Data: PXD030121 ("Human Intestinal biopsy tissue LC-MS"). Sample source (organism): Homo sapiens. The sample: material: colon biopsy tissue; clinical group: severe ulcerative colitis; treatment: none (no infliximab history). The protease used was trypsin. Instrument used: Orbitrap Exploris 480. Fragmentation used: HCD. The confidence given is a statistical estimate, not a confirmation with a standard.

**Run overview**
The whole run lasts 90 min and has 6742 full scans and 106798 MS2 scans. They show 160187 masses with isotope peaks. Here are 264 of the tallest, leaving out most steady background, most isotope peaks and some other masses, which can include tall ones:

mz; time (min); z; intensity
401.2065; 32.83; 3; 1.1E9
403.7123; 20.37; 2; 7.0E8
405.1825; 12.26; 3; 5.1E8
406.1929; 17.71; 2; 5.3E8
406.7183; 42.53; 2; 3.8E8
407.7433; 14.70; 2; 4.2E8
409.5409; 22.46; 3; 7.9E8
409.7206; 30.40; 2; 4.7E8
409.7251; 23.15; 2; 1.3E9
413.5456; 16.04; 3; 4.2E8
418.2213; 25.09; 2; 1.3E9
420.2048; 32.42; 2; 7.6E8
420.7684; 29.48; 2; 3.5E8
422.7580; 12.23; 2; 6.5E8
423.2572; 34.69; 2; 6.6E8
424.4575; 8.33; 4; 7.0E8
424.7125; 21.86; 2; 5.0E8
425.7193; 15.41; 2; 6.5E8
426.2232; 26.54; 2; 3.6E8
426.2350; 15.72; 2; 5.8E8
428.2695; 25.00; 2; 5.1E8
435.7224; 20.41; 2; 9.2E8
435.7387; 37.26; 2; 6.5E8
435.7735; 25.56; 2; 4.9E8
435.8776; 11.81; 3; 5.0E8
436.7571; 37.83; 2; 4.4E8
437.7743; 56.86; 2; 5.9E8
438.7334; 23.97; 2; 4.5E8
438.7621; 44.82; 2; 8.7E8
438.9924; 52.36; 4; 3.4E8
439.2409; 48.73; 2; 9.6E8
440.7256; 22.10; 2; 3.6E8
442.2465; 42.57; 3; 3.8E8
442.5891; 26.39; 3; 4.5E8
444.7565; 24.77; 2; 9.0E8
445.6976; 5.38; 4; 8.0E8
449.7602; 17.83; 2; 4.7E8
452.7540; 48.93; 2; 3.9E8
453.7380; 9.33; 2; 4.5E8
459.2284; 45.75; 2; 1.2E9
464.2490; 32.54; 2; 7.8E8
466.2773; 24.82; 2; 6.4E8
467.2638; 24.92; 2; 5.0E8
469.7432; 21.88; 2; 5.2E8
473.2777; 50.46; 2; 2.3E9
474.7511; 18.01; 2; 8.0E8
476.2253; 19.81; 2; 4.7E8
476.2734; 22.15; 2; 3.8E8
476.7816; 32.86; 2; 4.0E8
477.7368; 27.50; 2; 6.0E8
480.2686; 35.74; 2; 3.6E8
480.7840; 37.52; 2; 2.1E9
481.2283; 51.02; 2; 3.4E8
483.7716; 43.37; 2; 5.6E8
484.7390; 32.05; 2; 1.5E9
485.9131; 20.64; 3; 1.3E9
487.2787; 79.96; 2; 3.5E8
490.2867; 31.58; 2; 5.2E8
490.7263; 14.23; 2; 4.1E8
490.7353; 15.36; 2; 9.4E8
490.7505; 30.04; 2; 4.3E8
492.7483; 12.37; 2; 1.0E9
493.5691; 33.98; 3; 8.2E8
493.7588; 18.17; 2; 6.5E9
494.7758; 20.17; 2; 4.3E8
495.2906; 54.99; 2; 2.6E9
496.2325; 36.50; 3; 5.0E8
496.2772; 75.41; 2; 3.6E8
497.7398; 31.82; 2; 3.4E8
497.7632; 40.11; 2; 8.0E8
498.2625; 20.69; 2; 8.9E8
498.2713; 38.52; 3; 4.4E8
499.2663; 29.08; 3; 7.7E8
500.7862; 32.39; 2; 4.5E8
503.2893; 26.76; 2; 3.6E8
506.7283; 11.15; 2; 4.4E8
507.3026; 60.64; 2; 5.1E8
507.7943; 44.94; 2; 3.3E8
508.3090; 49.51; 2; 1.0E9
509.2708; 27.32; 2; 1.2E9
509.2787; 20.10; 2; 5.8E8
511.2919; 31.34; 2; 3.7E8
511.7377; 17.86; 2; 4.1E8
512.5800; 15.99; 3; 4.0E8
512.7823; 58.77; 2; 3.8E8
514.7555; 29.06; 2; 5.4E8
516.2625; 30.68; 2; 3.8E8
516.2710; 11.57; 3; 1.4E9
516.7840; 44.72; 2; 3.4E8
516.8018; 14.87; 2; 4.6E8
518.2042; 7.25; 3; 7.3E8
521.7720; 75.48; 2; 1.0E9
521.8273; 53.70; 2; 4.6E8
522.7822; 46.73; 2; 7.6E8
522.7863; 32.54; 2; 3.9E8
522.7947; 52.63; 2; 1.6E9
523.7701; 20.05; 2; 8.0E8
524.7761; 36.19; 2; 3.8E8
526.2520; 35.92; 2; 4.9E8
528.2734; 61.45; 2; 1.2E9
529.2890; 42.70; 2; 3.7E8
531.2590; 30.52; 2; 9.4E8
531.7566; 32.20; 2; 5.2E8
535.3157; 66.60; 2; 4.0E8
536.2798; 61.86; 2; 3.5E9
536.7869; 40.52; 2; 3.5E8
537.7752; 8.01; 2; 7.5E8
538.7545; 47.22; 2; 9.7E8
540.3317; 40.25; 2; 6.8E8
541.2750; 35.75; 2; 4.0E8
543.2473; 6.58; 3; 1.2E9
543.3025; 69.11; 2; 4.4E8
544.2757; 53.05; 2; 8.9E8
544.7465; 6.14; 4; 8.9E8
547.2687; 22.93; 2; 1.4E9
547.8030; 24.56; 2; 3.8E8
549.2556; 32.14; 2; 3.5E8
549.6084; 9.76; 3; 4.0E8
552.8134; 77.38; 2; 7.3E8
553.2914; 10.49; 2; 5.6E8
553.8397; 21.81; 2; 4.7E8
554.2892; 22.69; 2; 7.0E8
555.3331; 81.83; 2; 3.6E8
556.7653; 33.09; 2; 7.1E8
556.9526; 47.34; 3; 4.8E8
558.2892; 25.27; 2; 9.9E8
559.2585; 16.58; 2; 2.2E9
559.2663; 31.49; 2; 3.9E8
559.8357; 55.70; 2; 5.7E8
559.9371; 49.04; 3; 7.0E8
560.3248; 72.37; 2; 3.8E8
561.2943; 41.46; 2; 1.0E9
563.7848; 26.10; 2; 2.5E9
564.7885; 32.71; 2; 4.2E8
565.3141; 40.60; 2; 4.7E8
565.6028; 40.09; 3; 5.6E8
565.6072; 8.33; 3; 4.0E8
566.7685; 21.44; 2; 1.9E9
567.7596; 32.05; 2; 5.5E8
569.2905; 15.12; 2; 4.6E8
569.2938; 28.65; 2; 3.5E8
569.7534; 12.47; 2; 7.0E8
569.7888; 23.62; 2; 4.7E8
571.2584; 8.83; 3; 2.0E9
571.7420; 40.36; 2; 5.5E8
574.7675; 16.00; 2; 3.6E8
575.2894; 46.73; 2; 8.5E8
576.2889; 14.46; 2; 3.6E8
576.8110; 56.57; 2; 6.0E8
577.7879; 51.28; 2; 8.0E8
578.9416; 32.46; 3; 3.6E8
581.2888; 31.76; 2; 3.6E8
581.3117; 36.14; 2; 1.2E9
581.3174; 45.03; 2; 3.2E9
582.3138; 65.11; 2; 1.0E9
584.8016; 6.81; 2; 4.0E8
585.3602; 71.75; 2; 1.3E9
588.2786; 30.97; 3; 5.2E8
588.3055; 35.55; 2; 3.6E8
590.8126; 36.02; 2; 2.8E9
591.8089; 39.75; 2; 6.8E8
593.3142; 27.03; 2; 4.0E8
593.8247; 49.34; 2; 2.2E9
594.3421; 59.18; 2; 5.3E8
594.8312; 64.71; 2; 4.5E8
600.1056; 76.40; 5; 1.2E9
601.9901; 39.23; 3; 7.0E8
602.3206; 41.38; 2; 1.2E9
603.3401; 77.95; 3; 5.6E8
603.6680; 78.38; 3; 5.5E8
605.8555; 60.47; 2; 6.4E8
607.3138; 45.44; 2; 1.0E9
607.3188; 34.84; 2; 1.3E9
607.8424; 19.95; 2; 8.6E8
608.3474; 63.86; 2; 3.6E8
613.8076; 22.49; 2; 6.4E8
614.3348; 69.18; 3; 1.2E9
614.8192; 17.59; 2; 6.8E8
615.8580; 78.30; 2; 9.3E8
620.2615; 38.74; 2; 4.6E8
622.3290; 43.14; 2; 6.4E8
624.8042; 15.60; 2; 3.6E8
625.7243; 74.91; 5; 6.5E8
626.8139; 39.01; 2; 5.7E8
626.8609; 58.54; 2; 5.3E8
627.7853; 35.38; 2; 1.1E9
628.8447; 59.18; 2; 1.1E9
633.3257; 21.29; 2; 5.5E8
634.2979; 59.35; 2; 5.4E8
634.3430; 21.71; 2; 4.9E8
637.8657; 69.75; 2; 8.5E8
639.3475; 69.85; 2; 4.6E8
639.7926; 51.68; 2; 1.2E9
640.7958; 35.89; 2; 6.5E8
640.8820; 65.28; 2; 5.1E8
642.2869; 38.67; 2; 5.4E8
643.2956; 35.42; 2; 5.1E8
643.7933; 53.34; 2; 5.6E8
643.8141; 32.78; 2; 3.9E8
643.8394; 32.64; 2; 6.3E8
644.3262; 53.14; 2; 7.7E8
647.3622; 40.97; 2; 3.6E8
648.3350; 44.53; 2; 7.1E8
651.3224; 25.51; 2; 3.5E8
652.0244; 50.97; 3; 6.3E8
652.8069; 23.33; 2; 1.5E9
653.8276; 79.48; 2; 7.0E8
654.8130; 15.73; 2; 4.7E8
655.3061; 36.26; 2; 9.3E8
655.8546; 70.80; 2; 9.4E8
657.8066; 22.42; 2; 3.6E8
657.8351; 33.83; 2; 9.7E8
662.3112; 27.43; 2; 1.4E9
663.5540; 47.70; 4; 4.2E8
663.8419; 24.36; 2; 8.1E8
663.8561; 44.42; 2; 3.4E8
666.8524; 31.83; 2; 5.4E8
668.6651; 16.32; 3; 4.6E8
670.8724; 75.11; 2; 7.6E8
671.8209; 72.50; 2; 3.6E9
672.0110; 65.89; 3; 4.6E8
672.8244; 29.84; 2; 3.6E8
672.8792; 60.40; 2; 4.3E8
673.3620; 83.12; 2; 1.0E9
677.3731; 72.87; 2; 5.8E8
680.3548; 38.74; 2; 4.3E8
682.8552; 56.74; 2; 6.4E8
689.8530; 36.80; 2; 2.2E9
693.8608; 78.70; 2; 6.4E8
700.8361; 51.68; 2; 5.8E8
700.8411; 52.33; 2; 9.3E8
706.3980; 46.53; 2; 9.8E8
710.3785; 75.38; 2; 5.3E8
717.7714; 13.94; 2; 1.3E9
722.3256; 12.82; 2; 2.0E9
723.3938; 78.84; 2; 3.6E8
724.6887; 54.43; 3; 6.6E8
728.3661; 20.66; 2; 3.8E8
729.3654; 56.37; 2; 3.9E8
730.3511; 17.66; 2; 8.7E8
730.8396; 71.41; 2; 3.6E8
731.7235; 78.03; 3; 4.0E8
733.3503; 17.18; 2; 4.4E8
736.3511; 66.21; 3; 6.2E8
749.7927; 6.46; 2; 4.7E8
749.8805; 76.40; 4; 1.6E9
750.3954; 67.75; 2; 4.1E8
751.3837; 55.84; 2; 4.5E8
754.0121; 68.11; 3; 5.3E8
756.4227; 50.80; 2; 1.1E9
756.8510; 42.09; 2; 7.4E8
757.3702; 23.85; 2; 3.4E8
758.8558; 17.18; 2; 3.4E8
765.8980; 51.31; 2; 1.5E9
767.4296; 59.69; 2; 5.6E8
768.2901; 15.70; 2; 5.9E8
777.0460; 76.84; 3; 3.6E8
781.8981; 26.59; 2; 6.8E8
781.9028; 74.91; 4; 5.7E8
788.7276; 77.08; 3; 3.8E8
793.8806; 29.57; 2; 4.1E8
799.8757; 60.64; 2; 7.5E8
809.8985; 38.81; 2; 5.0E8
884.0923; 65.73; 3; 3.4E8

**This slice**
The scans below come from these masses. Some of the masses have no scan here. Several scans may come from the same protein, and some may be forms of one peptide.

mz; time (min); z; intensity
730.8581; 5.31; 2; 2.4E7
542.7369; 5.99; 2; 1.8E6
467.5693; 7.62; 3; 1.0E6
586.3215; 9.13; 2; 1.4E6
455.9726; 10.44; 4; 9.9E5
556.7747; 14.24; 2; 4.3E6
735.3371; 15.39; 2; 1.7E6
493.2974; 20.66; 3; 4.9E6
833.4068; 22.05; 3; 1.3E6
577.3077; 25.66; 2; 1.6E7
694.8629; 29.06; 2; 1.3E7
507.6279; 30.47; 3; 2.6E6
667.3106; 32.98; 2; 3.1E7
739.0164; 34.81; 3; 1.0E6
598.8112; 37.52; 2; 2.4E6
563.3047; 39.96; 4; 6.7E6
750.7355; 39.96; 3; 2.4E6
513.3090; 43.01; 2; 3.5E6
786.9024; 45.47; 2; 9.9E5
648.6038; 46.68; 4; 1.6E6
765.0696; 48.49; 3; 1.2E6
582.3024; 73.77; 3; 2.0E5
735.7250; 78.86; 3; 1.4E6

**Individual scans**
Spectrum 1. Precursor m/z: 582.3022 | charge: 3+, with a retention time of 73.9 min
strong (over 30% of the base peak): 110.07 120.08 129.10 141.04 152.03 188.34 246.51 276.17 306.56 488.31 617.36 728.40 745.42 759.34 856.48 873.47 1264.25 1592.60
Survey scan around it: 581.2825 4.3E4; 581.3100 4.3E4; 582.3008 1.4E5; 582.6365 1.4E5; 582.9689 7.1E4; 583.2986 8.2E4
Candidate sequences:
* LNAAEEMLQQELLSR: strong
Source protein: Liprin-beta-2 (PPFIBP2, Q8ND30)
Matched peaks:
488.31	y4
617.36	y5
745.42	y6
873.47	y7
759.34	b7
728.40	y6-17

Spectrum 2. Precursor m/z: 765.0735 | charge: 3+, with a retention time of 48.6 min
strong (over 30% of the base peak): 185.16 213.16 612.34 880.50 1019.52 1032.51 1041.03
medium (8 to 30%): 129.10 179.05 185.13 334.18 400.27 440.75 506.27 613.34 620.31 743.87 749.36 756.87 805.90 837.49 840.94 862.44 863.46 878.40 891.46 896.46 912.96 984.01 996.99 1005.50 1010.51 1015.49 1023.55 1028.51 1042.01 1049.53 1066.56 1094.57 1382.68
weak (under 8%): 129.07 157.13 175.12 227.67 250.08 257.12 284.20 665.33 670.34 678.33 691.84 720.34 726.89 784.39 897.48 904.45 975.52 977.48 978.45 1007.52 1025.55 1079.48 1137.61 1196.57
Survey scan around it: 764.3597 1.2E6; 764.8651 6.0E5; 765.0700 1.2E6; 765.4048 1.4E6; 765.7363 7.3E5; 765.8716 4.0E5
Candidate sequences:
* VLAGQTLDINMAGEPK(carb)PDRPK: strong
Source protein: RNA-binding protein Raly (RALY, Q9UKM9)
Matched peaks:
400.27	y3
612.34	y5
880.50	y7
440.75	y7^2
1066.56	y9
1137.61	y10
1382.68	y12
691.84	y12^2
805.90	y14^2
862.44	y15^2
912.96	y16^2
1005.50	y18^2
1041.03	y19^2
213.16	b2
284.20	b3
1025.55	b10
129.10	y1-18
863.46	y7-17
1049.53	y9-17
904.45	y16-17^2
996.99	y18-17^2
1032.51	y19-17^2
185.16	a2
129.07	int AG
157.13	int LA-28
185.13	int LA
257.12	int AGQ

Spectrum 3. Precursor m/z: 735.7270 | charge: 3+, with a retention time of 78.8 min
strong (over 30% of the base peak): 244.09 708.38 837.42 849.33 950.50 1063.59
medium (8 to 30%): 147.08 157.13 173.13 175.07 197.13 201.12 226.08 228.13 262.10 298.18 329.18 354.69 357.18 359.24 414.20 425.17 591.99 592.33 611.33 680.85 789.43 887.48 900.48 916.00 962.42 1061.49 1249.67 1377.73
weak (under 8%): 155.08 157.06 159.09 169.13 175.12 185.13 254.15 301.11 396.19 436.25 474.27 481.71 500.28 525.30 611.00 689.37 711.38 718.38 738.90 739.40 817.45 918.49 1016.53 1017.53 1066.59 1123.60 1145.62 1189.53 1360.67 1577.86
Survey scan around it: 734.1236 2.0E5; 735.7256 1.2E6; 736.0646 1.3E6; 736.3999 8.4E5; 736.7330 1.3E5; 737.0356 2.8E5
Candidate sequences:
* SSSLGPVTVQWLLEPHDAIR: very strong
Source protein: Mucin-4 (MUC4, Q99102)
Matched peaks:
175.12	y1
359.24	y3
474.27	y4
611.33	y5
708.38	y6
354.69	y6^2
837.42	y7
950.50	y8
1063.59	y9
1249.67	y10
1377.73	y11
689.37	y11^2
738.90	y12^2
1577.86	y13
789.43	y13^2
887.48	y15^2
916.00	y16^2
175.07	b2
262.10	b3
680.85	y11-17^2
157.06	b2-18
244.09	b3-18
357.18	b4-18
414.20	b5-18
147.08	a2
155.08	int GP
157.13	int AI-28
169.13	int PV-28
173.13	int SL-28
185.13	int AI
197.13	int PV
201.12	int SL
228.13	int VQ
254.15	int GPV
298.18	int PVT
329.18	int TVQ
525.30	int PVTVQ
711.38	int PVTVQW
159.09	W immonium
739.40	y12^2 13C

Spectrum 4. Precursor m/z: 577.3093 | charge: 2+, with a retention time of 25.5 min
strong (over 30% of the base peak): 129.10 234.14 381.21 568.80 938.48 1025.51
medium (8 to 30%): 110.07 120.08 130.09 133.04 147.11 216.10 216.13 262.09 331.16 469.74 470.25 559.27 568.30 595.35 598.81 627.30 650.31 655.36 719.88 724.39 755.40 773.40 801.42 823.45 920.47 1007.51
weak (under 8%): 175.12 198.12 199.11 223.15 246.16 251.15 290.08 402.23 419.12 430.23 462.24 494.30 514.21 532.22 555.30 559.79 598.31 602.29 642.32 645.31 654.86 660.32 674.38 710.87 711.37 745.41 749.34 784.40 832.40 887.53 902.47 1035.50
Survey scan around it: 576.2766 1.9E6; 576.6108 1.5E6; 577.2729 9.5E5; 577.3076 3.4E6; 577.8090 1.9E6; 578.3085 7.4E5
Candidate sequences:
* KSDVETIFSK: very strong
Source protein: RNA-binding protein Raly (RALY, Q9UKM9)
Matched peaks:
147.11	y1
234.14	y2
381.21	y3
494.30	y4
595.35	y5
724.39	y6
823.45	y7
938.48	y8
469.74	y8^2
1025.51	y9
216.13	b2
331.16	b3
430.23	b4
559.27	b5
660.32	b6
773.40	b7
920.47	b8
1007.51	b9
129.10	y1-18
130.09	y1-17
198.12	b2-18
199.11	b2-17
642.32	b6-18
755.40	b7-18
902.47	b8-18
402.23	a4
745.41	a7
568.30	prec-18^2
568.80	prec-17^2
120.08	F immonium
470.25	y8^2 13C

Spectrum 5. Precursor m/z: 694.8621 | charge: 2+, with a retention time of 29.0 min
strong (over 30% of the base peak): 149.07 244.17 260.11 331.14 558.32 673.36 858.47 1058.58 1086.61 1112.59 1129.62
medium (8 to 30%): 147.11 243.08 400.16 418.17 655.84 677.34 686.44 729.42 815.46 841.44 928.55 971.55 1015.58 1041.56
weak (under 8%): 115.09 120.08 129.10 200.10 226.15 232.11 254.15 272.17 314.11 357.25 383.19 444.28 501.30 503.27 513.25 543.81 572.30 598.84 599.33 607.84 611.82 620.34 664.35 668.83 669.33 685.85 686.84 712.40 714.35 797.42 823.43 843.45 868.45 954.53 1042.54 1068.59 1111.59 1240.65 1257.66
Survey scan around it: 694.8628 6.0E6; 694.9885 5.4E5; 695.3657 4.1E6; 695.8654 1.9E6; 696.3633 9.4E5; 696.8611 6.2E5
Candidate sequences:
* MQASIEK(carb)GGSLPK: strong
Source protein: Nucleophosmin (NPM1, P06748)
Matched peaks:
147.11	y1
244.17	y2
357.25	y3
444.28	y4
501.30	y5
558.32	y6
729.42	y7
858.47	y8
971.55	y9
1058.58	y10
1129.62	y11
260.11	b2
331.14	b3
418.17	b4
129.10	y1-18
226.15	y2-18
712.40	y7-17
841.44	y8-17
954.53	y9-17
1041.56	y10-17
1112.59	y11-17
1240.65	y12-17
620.34	y12-18^2
243.08	b2-17
314.11	b3-17
400.16	b4-18
513.25	b5-18
232.11	a2
685.85	prec-18^2
200.10	int QA

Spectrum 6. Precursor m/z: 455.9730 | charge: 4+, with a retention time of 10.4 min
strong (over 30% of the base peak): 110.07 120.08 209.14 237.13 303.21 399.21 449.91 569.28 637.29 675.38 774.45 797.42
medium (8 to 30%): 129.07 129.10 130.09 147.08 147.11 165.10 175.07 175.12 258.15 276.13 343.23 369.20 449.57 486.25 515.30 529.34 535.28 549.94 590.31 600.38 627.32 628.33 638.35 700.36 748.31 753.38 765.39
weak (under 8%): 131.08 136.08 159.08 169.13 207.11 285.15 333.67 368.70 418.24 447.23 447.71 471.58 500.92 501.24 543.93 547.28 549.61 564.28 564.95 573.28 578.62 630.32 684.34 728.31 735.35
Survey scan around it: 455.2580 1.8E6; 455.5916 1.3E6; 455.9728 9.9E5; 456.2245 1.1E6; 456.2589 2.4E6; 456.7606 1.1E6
Candidate sequences:
* SSFSHYSGLK(carb)HEDKR: weak
* (carb)-SSFSHYSGLKHEDKR: very weak
The site of the modification is ambiguous.
Source protein: SERPINE1 mRNA-binding protein 1 (SERBP1, Q8NC51), if the peptide is right
Matched peaks, taking the likeliest candidate:
175.12	y1
303.21	y2
418.24	y3
547.28	y4
684.34	y5
471.58	y11^3
549.61	y13^3
578.62	y14^3
175.07	b2
333.67	y5-18^2
147.08	a2
110.07	H immonium
120.08	F immonium
136.08	Y immonium
549.94	y13^3 13C

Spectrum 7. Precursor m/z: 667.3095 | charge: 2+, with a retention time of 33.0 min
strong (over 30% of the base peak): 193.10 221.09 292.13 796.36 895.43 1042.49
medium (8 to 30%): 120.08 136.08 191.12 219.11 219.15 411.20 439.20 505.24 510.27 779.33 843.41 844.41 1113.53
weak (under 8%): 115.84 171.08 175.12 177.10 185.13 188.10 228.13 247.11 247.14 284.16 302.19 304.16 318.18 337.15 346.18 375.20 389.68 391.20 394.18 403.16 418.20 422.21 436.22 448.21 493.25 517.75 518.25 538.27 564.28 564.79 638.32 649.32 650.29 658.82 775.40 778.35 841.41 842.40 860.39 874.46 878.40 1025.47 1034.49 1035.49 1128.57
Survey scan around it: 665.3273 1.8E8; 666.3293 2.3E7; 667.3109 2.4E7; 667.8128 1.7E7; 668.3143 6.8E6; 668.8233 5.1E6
Candidate sequences:
* GYAFVQYSNER: very strong
Source protein: RNA-binding protein Raly (RALY, Q9UKM9)
Matched peaks:
175.12	y1
304.16	y2
418.20	y3
505.24	y4
796.36	y6
895.43	y7
448.21	y7^2
1042.49	y8
1113.53	y9
221.09	b2
292.13	b3
439.20	b4
538.27	b5
650.29	y5-18
778.35	y6-18
779.33	y6-17
389.68	y6-18^2
878.40	y7-17
1025.47	y8-17
193.10	a2
411.20	a4
510.27	a5
191.12	int AF-28
219.11	int AF
219.15	int FV-28
228.13	int VQ
247.14	int FV
318.18	int AFV
375.20	int FVQ
391.20	int VQY
120.08	F immonium
136.08	Y immonium

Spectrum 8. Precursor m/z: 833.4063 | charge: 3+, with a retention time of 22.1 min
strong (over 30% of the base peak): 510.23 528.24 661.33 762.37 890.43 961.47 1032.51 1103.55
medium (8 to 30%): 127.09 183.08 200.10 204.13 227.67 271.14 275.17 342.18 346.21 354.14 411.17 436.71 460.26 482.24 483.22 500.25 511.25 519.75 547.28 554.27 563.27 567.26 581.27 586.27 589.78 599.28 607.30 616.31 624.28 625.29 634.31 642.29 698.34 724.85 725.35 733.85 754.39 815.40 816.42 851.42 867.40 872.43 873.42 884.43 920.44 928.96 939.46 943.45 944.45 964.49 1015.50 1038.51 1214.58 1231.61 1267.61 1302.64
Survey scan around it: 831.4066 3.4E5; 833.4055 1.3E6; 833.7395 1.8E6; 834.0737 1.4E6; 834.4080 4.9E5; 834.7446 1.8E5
Candidate sequences:
* EAGGGGVGGPGAK(carb)SAAQAAAQTNSNAAGK: strong
Source protein: SERPINE1 mRNA-binding protein 1 (SERBP1, Q8NC51)
Matched peaks:
204.13	y2
275.17	y3
346.21	y4
460.26	y5
547.28	y6
661.33	y7
762.37	y8
890.43	y9
961.47	y10
1032.51	y11
1103.55	y12
1231.61	y13
616.31	y13^2
1302.64	y14
816.42	y17^2
928.96	y20^2
528.24	b7
642.29	b9
867.40	b12
1038.51	b13
519.75	b13^2
563.27	b14^2
1267.61	b16
634.31	b16^2
698.34	b17^2
733.85	b18^2
872.43	y9-18
873.42	y9-17
436.71	y9-18^2
943.45	y10-18
944.45	y10-17
1015.50	y11-17
1214.58	y13-17
607.30	y13-18^2
920.44	y20-17^2
183.08	b2-18
354.14	b5-18
411.17	b6-18
510.23	b7-18
567.26	b8-18
624.28	b9-18
511.25	b13-17^2
554.27	b14-18^2
589.78	b15-18^2
625.29	b16-18^2
724.85	b18-18^2
725.35	b18-17^2
500.25	a7
200.10	int AQ
271.14	int AAQ
342.18	int AAQA

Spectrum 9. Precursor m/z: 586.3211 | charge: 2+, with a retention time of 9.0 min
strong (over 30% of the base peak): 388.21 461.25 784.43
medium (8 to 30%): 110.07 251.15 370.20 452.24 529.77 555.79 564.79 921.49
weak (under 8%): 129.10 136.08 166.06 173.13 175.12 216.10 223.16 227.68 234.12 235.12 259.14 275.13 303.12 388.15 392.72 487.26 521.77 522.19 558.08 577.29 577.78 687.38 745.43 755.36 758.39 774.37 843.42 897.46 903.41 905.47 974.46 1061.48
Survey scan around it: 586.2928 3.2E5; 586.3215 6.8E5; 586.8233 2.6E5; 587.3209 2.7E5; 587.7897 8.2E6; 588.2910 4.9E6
Candidate sequences:
* IHHPSLPASGR: very strong
Source protein: Tapasin (TAPBP, O15533)
Matched peaks:
175.12	y1
487.26	y5
687.38	y7
784.43	y8
392.72	y8^2
921.49	y9
461.25	y9^2
529.77	y10^2
251.15	b2
388.21	b3
452.24	y9-18^2
370.20	b3-18
223.16	a2
216.10	int ASG
235.12	int HP
275.13	int HH
110.07	H immonium

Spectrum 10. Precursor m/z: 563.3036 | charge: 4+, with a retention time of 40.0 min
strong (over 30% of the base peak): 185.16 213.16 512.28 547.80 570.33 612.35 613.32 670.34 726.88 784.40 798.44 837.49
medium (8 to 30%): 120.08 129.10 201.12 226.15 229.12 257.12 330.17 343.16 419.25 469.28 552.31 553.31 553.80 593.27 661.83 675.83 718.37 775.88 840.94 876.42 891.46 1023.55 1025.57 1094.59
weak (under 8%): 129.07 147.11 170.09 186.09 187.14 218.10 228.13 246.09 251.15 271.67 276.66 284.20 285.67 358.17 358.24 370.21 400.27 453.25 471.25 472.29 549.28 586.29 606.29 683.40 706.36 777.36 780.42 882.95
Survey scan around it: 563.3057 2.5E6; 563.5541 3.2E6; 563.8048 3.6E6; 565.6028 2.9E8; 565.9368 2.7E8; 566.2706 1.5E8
Against scan 2, this peptide measures about 43.01 Da lighter. Shared peaks include scan 2's b2, b3, b10, y3 and y5. Moved by the same mass, divided by the ion's charge: that scan's y7 to 837.49, y7^2 to 419.25, y9 to 1023.55, y10 to 1094.59, y12^2 to 670.34.
Candidate sequences:
* VLAGQTLDINMAGEPKPDRPK: very strong
Source protein: RNA-binding protein Raly (RALY, Q9UKM9)
Matched peaks:
147.11	y1
400.27	y3
612.35	y5
837.49	y7
419.25	y7^2
1023.55	y9
512.28	y9^2
1094.59	y10
547.80	y10^2
613.32	y11^2
670.34	y12^2
726.88	y13^2
784.40	y14^2
840.94	y15^2
891.46	y16^2
213.16	b2
284.20	b3
469.28	b5
570.33	b6
683.40	b7
798.44	b8
1025.57	b10
129.10	y1-18
226.15	y2-18
661.83	y12-17^2
718.37	y13-17^2
775.88	y14-17^2
882.95	y16-17^2
552.31	b6-18
780.42	b8-18
185.16	a2
129.07	int AG
186.09	int GQ
201.12	int LD-28
218.10	int NM-28
228.13	int IN
229.12	int LD
246.09	int NM
257.12	int AGQ
330.17	int TLD
343.16	int DIN
358.17	int AGQT
370.21	int LAGQ

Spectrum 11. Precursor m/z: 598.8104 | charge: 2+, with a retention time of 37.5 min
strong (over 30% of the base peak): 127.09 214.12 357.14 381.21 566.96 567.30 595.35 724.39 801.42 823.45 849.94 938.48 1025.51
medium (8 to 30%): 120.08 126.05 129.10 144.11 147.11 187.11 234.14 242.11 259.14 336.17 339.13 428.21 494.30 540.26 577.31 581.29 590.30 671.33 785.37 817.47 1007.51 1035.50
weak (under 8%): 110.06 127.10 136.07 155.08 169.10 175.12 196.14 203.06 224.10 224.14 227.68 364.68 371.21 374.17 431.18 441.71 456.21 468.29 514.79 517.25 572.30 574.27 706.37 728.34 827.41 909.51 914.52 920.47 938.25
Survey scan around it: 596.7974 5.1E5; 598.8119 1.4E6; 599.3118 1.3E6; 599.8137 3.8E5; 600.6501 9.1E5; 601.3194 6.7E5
Relative to scan 4, the neutral mass is about 43.00 Da heavier. Recurring here: scan 4's y2, y3, y4, y5, y6, y7, y8 and y9. Moved by the same mass: that scan's b2 to 259.14, b3 to 374.17.
Candidate sequences:
* K(carb)SDVETIFSK: moderate
* (carb)-KSDVETIFSK: very weak
The site of the modification is ambiguous.
Source protein: RNA-binding protein Raly (RALY, Q9UKM9)
Matched peaks, taking the likeliest candidate:
147.11	y1
234.14	y2
381.21	y3
494.30	y4
595.35	y5
724.39	y6
823.45	y7
938.48	y8
1025.51	y9
259.14	b2
374.17	b3
129.10	y1-18
706.37	y6-18
920.47	y8-18
1007.51	y9-18
242.11	b2-17
357.14	b3-17
456.21	b4-17
144.11	a1
590.30	prec-17^2
203.06	int SD
431.18	int SDVE
120.08	F immonium

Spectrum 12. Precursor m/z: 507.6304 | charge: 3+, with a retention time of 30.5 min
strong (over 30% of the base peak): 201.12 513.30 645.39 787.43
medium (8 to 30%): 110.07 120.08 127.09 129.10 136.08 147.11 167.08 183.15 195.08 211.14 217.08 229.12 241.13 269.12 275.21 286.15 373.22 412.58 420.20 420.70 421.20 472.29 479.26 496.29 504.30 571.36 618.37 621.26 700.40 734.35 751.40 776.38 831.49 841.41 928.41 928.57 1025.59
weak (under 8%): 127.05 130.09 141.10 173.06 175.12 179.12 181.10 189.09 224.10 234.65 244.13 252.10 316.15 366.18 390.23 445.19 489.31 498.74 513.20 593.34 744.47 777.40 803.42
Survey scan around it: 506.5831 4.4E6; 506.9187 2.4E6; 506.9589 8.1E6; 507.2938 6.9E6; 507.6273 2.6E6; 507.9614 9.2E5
Candidate sequences:
* K(carb)NPLPPSVGVVDKK: moderate
* (carb)-KNPLPPSVGVVDKK: very weak
The site of the modification is ambiguous.
Source protein: SERPINE1 mRNA-binding protein 1 (SERBP1, Q8NC51)
Matched peaks, taking the likeliest candidate:
147.11	y1
275.21	y2
390.23	y3
489.31	y4
645.39	y6
831.49	y8
1025.59	y10
513.30	y10^2
618.37	y12^2
412.58	y12^3
286.15	b2
496.29	b4
593.34	b5
129.10	y1-18
130.09	y1-17
504.30	y10-18^2
269.12	b2-17
366.18	b3-17
479.26	b4-17
244.13	int SVG

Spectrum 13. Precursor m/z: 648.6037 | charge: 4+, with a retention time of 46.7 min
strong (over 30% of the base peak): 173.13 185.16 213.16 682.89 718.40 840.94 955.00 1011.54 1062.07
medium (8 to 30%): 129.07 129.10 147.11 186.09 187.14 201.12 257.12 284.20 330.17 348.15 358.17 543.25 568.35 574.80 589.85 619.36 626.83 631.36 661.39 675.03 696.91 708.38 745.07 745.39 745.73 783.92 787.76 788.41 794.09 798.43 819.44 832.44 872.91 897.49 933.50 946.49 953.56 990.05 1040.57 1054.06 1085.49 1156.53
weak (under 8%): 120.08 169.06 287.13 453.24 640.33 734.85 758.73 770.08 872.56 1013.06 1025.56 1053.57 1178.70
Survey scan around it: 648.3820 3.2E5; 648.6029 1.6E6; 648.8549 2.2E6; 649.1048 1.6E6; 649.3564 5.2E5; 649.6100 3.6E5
Relative to scan 2, the neutral mass is about 298.19 Da heavier. The peaks in common include scan 2's b2, b3 and b10. Moved by the same mass, divided by the ion's charge: scan 2's y7 to 1178.70 (y10 here), y7^2 to 589.85 (y10^2 here), y12^2 to 840.94 (y15^2 here), y14^2 to 955.00 (y17^2 here), y15^2 to 1011.54 (y18^2 here).
Candidate sequences:
* VLAGQTLDINMAGEPKPDRPK(carb)GLK: moderate
* VLAGQTLDINMAGEPK(carb)PDRPKGLK: very weak
The site of the modification is ambiguous.
Source protein: RNA-binding protein Raly (RALY, Q9UKM9), if the peptide is right
Matched peaks, taking the likeliest candidate:
147.11	y1
953.56	y8
1178.70	y10
589.85	y10^2
682.89	y12^2
718.40	y13^2
783.92	y14^2
840.94	y15^2
897.49	y16^2
955.00	y17^2
1011.54	y18^2
1062.07	y19^2
708.38	y19^3
770.08	y21^3
213.16	b2
284.20	b3
798.43	b8
1025.56	b10
129.10	y1-18
832.44	y15-17^2
946.49	y17-17^2
185.16	a2
129.07	int AG
186.09	int GQ
257.12	int AGQ
287.13	int GQT
330.17	int TLD
358.17	int AGQT

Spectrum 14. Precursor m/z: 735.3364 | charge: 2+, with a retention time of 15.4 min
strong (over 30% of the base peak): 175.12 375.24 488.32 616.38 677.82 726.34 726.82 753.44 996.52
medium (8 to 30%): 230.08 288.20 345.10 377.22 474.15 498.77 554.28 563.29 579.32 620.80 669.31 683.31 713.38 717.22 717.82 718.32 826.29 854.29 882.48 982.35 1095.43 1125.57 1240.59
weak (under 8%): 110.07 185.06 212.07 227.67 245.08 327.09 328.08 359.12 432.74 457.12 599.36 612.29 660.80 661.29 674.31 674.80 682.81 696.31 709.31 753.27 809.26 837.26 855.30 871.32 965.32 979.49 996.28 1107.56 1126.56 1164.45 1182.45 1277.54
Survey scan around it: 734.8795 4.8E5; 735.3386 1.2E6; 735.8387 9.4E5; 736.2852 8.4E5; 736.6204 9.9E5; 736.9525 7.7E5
Candidate sequences:
* DNDENEHQLSLR: very strong
Source protein: Nucleophosmin (NPM1, P06748)
Matched peaks:
175.12	y1
288.20	y2
375.24	y3
488.32	y4
616.38	y5
753.44	y6
377.22	y6^2
882.48	y7
996.52	y8
498.77	y8^2
1125.57	y9
563.29	y9^2
1240.59	y10
620.80	y10^2
677.82	y11^2
230.08	b2
345.10	b3
474.15	b4
854.29	b7
982.35	b8
1095.43	b9
599.36	y5-17
432.74	y7-18^2
979.49	y8-17
1107.56	y9-18
554.28	y9-18^2
612.29	y10-17^2
669.31	y11-17^2
212.07	b2-18
327.09	b3-18
328.08	b3-17
457.12	b4-17
837.26	b7-17
965.32	b8-17
1164.45	b10-18
1277.54	b11-18
726.82	prec-17^2
245.08	int DE
359.12	int NDE
110.07	H immonium

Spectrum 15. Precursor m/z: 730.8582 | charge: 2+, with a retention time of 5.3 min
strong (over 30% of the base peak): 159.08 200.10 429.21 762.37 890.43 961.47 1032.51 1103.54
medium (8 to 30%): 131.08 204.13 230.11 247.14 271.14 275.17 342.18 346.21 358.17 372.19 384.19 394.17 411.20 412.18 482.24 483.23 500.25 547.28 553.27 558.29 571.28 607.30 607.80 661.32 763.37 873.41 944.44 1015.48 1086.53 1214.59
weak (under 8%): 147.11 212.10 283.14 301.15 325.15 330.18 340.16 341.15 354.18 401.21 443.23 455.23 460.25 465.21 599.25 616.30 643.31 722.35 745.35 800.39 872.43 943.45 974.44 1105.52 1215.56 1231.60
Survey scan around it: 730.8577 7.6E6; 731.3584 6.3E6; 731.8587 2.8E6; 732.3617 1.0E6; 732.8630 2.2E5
Against scan 8, this peptide measures about 1037.50 Da lighter. The peaks in common include that scan's y7, y8, y9, y10, y11, y12, y13 and y13^2. Moved by the same mass: scan 8's b16 to 230.11 (b3 here).
Candidate sequences:
* SAAQAAAQTNSNAAGK: very strong
Source protein: SERPINE1 mRNA-binding protein 1 (SERBP1, Q8NC51)
Matched peaks:
147.11	y1
204.13	y2
275.17	y3
346.21	y4
460.25	y5
547.28	y6
661.32	y7
762.37	y8
890.43	y9
961.47	y10
1032.51	y11
1103.54	y12
1231.60	y13
616.30	y13^2
159.08	b2
230.11	b3
358.17	b4
429.21	b5
500.25	b6
571.28	b7
800.39	b9
443.23	y5-17
643.31	y7-18
745.35	y8-17
872.43	y9-18
873.41	y9-17
943.45	y10-18
944.44	y10-17
1015.48	y11-17
607.30	y13-18^2
212.10	b3-18
340.16	b4-18
341.15	b4-17
411.20	b5-18
412.18	b5-17
482.24	b6-18
131.08	a2
401.21	a5
722.35	prec-17^2
200.10	int AQ
271.14	int AAQ
283.14	int AQT-18
301.15	int AQT
342.18	int AAQA
372.19	int AAQT
607.80	y13-18^2 13C

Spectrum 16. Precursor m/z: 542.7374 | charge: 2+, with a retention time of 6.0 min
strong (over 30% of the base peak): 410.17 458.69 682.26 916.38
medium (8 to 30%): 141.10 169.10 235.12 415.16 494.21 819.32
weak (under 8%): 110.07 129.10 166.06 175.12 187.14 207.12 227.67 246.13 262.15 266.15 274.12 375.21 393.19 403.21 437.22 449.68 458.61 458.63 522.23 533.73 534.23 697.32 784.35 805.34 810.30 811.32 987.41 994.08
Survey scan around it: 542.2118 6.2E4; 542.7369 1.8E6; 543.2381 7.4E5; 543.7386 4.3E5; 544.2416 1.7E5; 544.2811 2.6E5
Candidate sequences:
* PAPHC(cam)EMSR: very strong
Source protein: Tapasin (TAPBP, O15533)
Matched peaks:
175.12	y1
262.15	y2
393.19	y3
522.23	y4
682.26	y5
819.32	y6
410.17	y6^2
916.38	y7
458.69	y7^2
987.41	y8
494.21	y8^2
169.10	b2
266.15	b3
403.21	b4
449.68	y7-18^2
141.10	a2
375.21	a4
533.73	prec-18^2
207.12	int PH-28
235.12	int PH
110.07	H immonium

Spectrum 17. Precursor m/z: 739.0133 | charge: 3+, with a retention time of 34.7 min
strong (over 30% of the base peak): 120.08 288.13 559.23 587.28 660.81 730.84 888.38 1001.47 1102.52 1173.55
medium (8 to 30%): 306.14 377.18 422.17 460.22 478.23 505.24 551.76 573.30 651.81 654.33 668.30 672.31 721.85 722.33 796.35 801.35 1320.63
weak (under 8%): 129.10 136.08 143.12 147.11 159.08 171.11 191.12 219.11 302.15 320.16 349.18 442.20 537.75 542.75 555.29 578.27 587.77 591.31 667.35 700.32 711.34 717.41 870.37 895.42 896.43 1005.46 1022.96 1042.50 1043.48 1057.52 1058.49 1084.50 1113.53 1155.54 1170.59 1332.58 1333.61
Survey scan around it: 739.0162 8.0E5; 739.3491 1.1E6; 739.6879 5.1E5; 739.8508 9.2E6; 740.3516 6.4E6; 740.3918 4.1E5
Candidate sequences:
* VAGC(cam)SVHK(carb)GYAFVQYSNER: weak
* (carb)-VAGC(cam)SVHKGYAFVQYSNER: very weak
The site of the modification is ambiguous.
Source protein: RNA-binding protein Raly (RALY, Q9UKM9), if the peptide is right
Matched peaks, taking the likeliest candidate:
505.24	y4
668.30	y5
796.35	y6
895.42	y7
1042.50	y8
1113.53	y9
1333.61	y11
1022.96	y17^2
1058.49	y18^2
171.11	b2
1102.52	b10
551.76	b10^2
1173.55	b11
587.28	b11^2
1320.63	b12
660.81	b12^2
1084.50	b10-18
542.75	b10-18^2
1155.54	b11-18
578.27	b11-18^2
651.81	b12-18^2
143.12	a2
191.12	int AF-28
219.11	int AF
478.23	int VQYS
120.08	F immonium
136.08	Y immonium

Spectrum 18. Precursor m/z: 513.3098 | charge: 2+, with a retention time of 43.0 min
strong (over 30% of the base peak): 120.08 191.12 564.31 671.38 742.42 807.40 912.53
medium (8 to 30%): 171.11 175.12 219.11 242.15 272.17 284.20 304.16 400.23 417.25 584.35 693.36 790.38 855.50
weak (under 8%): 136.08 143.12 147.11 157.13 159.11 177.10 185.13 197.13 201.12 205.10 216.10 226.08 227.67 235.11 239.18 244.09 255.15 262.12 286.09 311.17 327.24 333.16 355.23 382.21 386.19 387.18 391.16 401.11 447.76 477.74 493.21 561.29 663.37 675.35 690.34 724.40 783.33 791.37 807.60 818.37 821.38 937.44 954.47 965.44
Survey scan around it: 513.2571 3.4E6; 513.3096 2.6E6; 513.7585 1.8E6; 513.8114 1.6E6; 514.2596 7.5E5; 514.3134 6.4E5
Candidate sequences:
* IGLASALQPR: very strong
Source protein: Mucin-4 (MUC4, Q99102)
Matched peaks:
175.12	y1
272.17	y2
400.23	y3
584.35	y5
671.38	y6
742.42	y7
855.50	y8
912.53	y9
171.11	b2
284.20	b3
355.23	b4
255.15	y2-17
724.40	y7-18
447.76	y9-18^2
143.12	a2
327.24	a4
242.15	int GLA
Another precursor seems to contribute: AFNEFLER (2+), giving b2 219.11, y2 304.16, b3 333.16, y3 417.25, y4 564.31, y5 693.36, y6 807.40, y7 954.47

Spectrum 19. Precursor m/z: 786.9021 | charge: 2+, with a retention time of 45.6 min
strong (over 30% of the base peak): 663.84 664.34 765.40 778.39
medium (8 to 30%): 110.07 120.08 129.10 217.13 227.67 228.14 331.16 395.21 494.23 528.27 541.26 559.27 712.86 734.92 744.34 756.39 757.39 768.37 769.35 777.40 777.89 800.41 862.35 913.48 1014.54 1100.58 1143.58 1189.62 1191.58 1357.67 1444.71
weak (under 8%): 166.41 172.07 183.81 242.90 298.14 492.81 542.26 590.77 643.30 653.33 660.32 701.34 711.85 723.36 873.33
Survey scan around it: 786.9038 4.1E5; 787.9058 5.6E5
Compared with scan 4, the neutral mass is about 419.19 Da heavier. Recurring here: that scan's b3, b5 and b6. Shifted by that mass: scan 4's y3 to 800.41 (y6 here), y4 to 913.48 (y7 here), y5 to 1014.54 (y8 here), y6 to 1143.58 (y9 here), y8 to 1357.67 (y11 here).
Candidate sequences:
* KSDVETIFSK(carb)YGR: strong
Source protein: RNA-binding protein Raly (RALY, Q9UKM9)
Matched peaks:
395.21	y3
800.41	y6
913.48	y7
1014.54	y8
1143.58	y9
1357.67	y11
1444.71	y12
331.16	b3
559.27	b5
660.32	b6
541.26	b5-18
643.30	b6-17
778.39	prec-17^2
120.08	F immonium

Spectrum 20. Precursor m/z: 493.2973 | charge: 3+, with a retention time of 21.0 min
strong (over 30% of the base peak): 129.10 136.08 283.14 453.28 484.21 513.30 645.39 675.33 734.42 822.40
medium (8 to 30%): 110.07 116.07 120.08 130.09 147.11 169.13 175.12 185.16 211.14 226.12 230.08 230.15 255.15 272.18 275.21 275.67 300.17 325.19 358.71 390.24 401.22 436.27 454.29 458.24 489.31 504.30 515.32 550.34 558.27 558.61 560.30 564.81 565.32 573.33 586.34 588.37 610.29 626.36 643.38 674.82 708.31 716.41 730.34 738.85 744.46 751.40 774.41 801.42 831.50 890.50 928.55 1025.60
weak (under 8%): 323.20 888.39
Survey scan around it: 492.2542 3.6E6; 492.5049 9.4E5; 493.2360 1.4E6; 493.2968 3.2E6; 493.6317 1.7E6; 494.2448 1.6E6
Candidate sequences:
* KNPLPPSVGVVDKK: very strong
Source protein: SERPINE1 mRNA-binding protein 1 (SERBP1, Q8NC51)
Matched peaks:
147.11	y1
275.21	y2
390.24	y3
489.31	y4
588.37	y5
645.39	y6
323.20	y6^2
744.46	y7
831.50	y8
928.55	y9
1025.60	y10
513.30	y10^2
453.28	b4
550.34	b5
275.67	b5^2
734.42	b7
890.50	b9
129.10	y1-18
130.09	y1-17
504.30	y10-18^2
226.12	b2-17
716.41	b7-18
358.71	b7-18^2
325.19	int NPL

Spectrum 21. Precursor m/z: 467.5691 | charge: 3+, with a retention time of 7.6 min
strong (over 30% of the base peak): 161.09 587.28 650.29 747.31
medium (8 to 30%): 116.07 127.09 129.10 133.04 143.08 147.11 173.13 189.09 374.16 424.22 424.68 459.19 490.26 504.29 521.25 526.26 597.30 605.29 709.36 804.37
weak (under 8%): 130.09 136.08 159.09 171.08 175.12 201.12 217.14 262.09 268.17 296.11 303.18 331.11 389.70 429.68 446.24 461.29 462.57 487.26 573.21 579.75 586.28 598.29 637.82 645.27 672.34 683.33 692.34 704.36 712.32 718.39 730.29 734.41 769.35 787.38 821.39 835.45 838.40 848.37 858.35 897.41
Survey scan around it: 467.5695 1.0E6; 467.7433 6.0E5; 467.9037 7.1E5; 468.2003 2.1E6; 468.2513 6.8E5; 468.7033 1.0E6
Candidate sequences:
* KPNEGADGQWK(carb)K: weak
Source protein: SERPINE1 mRNA-binding protein 1 (SERBP1, Q8NC51), if the peptide is right
Matched peaks:
147.11	y1
504.29	y3
526.26	b5
597.30	b6
712.32	b7
769.35	b8
897.41	b9
129.10	y1-18
130.09	y1-17
487.26	y3-17
672.34	y5-17
787.38	y6-17
579.75	y10-17^2
159.09	W immonium

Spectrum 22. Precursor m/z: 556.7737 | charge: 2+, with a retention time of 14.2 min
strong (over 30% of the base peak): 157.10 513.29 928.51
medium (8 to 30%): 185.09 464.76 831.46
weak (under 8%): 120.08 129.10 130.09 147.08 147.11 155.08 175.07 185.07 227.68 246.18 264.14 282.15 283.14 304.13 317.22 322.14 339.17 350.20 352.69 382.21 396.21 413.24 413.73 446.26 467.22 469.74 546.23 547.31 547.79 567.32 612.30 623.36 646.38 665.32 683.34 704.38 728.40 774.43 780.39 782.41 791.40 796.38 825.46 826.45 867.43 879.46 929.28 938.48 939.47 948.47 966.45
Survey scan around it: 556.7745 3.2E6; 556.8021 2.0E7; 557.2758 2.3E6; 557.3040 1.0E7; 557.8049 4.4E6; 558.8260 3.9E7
Candidate sequences:
* SSFSHYSGLK: strong
Source protein: SERPINE1 mRNA-binding protein 1 (SERBP1, Q8NC51)
Matched peaks:
147.11	y1
317.22	y3
567.32	y5
704.38	y6
352.69	y6^2
791.40	y7
396.21	y7^2
938.48	y8
469.74	y8^2
175.07	b2
322.14	b3
546.23	b5
966.45	b9
129.10	y1-18
130.09	y1-17
304.13	b3-18
147.08	a2
120.08	F immonium
Another precursor seems to contribute: SPPGQVTEAVK (2+), giving b2 185.09, y2 246.18, b3 282.15, b4 339.17, y4 446.26, b5 467.22, y5 547.31, y6 646.38, y7 774.43, y8 831.46, b9 867.43, y9 928.51

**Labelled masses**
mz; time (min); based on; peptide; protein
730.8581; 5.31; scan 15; SAAQAAAQTNSNAAGK; SERBP1
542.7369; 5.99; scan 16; PAPHC(cam)EMSR; TAPBP
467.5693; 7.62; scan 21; KPNEGADGQWK(carb)K (only a guess); SERBP1, if the peptide is right
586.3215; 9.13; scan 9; IHHPSLPASGR; TAPBP
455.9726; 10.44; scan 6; SSFSHYSGLK(carb)HEDKR (uncertain); SERBP1, if the peptide is right
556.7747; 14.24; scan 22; SSFSHYSGLK; SERBP1
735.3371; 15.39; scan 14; DNDENEHQLSLR; NPM1
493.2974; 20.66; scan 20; KNPLPPSVGVVDKK; SERBP1
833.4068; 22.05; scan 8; EAGGGGVGGPGAK(carb)SAAQAAAQTNSNAAGK; SERBP1
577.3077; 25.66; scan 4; KSDVETIFSK; RALY
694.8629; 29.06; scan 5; MQASIEK(carb)GGSLPK; NPM1
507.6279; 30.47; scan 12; K(carb)NPLPPSVGVVDKK (site uncertain); SERBP1
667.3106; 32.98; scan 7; GYAFVQYSNER; RALY
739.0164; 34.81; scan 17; VAGC(cam)SVHK(carb)GYAFVQYSNER (only a guess); RALY, if the peptide is right
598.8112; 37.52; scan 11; K(carb)SDVETIFSK (site uncertain); RALY
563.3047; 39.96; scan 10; VLAGQTLDINMAGEPKPDRPK; RALY
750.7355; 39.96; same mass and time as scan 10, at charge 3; VLAGQTLDINMAGEPKPDRPK; RALY
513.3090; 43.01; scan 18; IGLASALQPR; MUC4
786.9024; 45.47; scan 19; KSDVETIFSK(carb)YGR; RALY
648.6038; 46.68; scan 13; VLAGQTLDINMAGEPKPDRPK(carb)GLK (uncertain); RALY, if the peptide is right
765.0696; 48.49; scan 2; VLAGQTLDINMAGEPK(carb)PDRPK; RALY
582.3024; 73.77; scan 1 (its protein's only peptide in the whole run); LNAAEEMLQQELLSR; PPFIBP2 (rests on one peptide)
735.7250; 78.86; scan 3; SSSLGPVTVQWLLEPHDAIR; MUC4

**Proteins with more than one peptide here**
- Scans 2, 4, 7, 10, 11 and 19: 4 peptides of RNA-binding protein Raly (RALY, Q9UKM9). These scans cover residues 35-47, 56-66 and 79-99 of its 306 residues. Scans 13 and 17 may belong here too.
- Scans 3 and 18: 2 peptides of Mucin-4 (MUC4, Q99102). These scans cover residues 4744-4763 and 5021-5030 of its 5412 residues.
- Scans 5 and 14: 2 peptides of Nucleophosmin (NPM1, P06748). These scans cover residues 34-45 and 251-263 of its 294 residues.
- Scans 8, 12, 15, 20 and 22: 4 peptides of SERPINE1 mRNA-binding protein 1 (SERBP1, Q8NC51). These scans cover residues 40-68, 79-92 and 202-211 of its 408 residues. Scans 6 and 21 may belong here too.
- Scans 9 and 16: 2 peptides of Tapasin (TAPBP, O15533). These scans cover residues 87-95 and 384-394 of its 448 residues.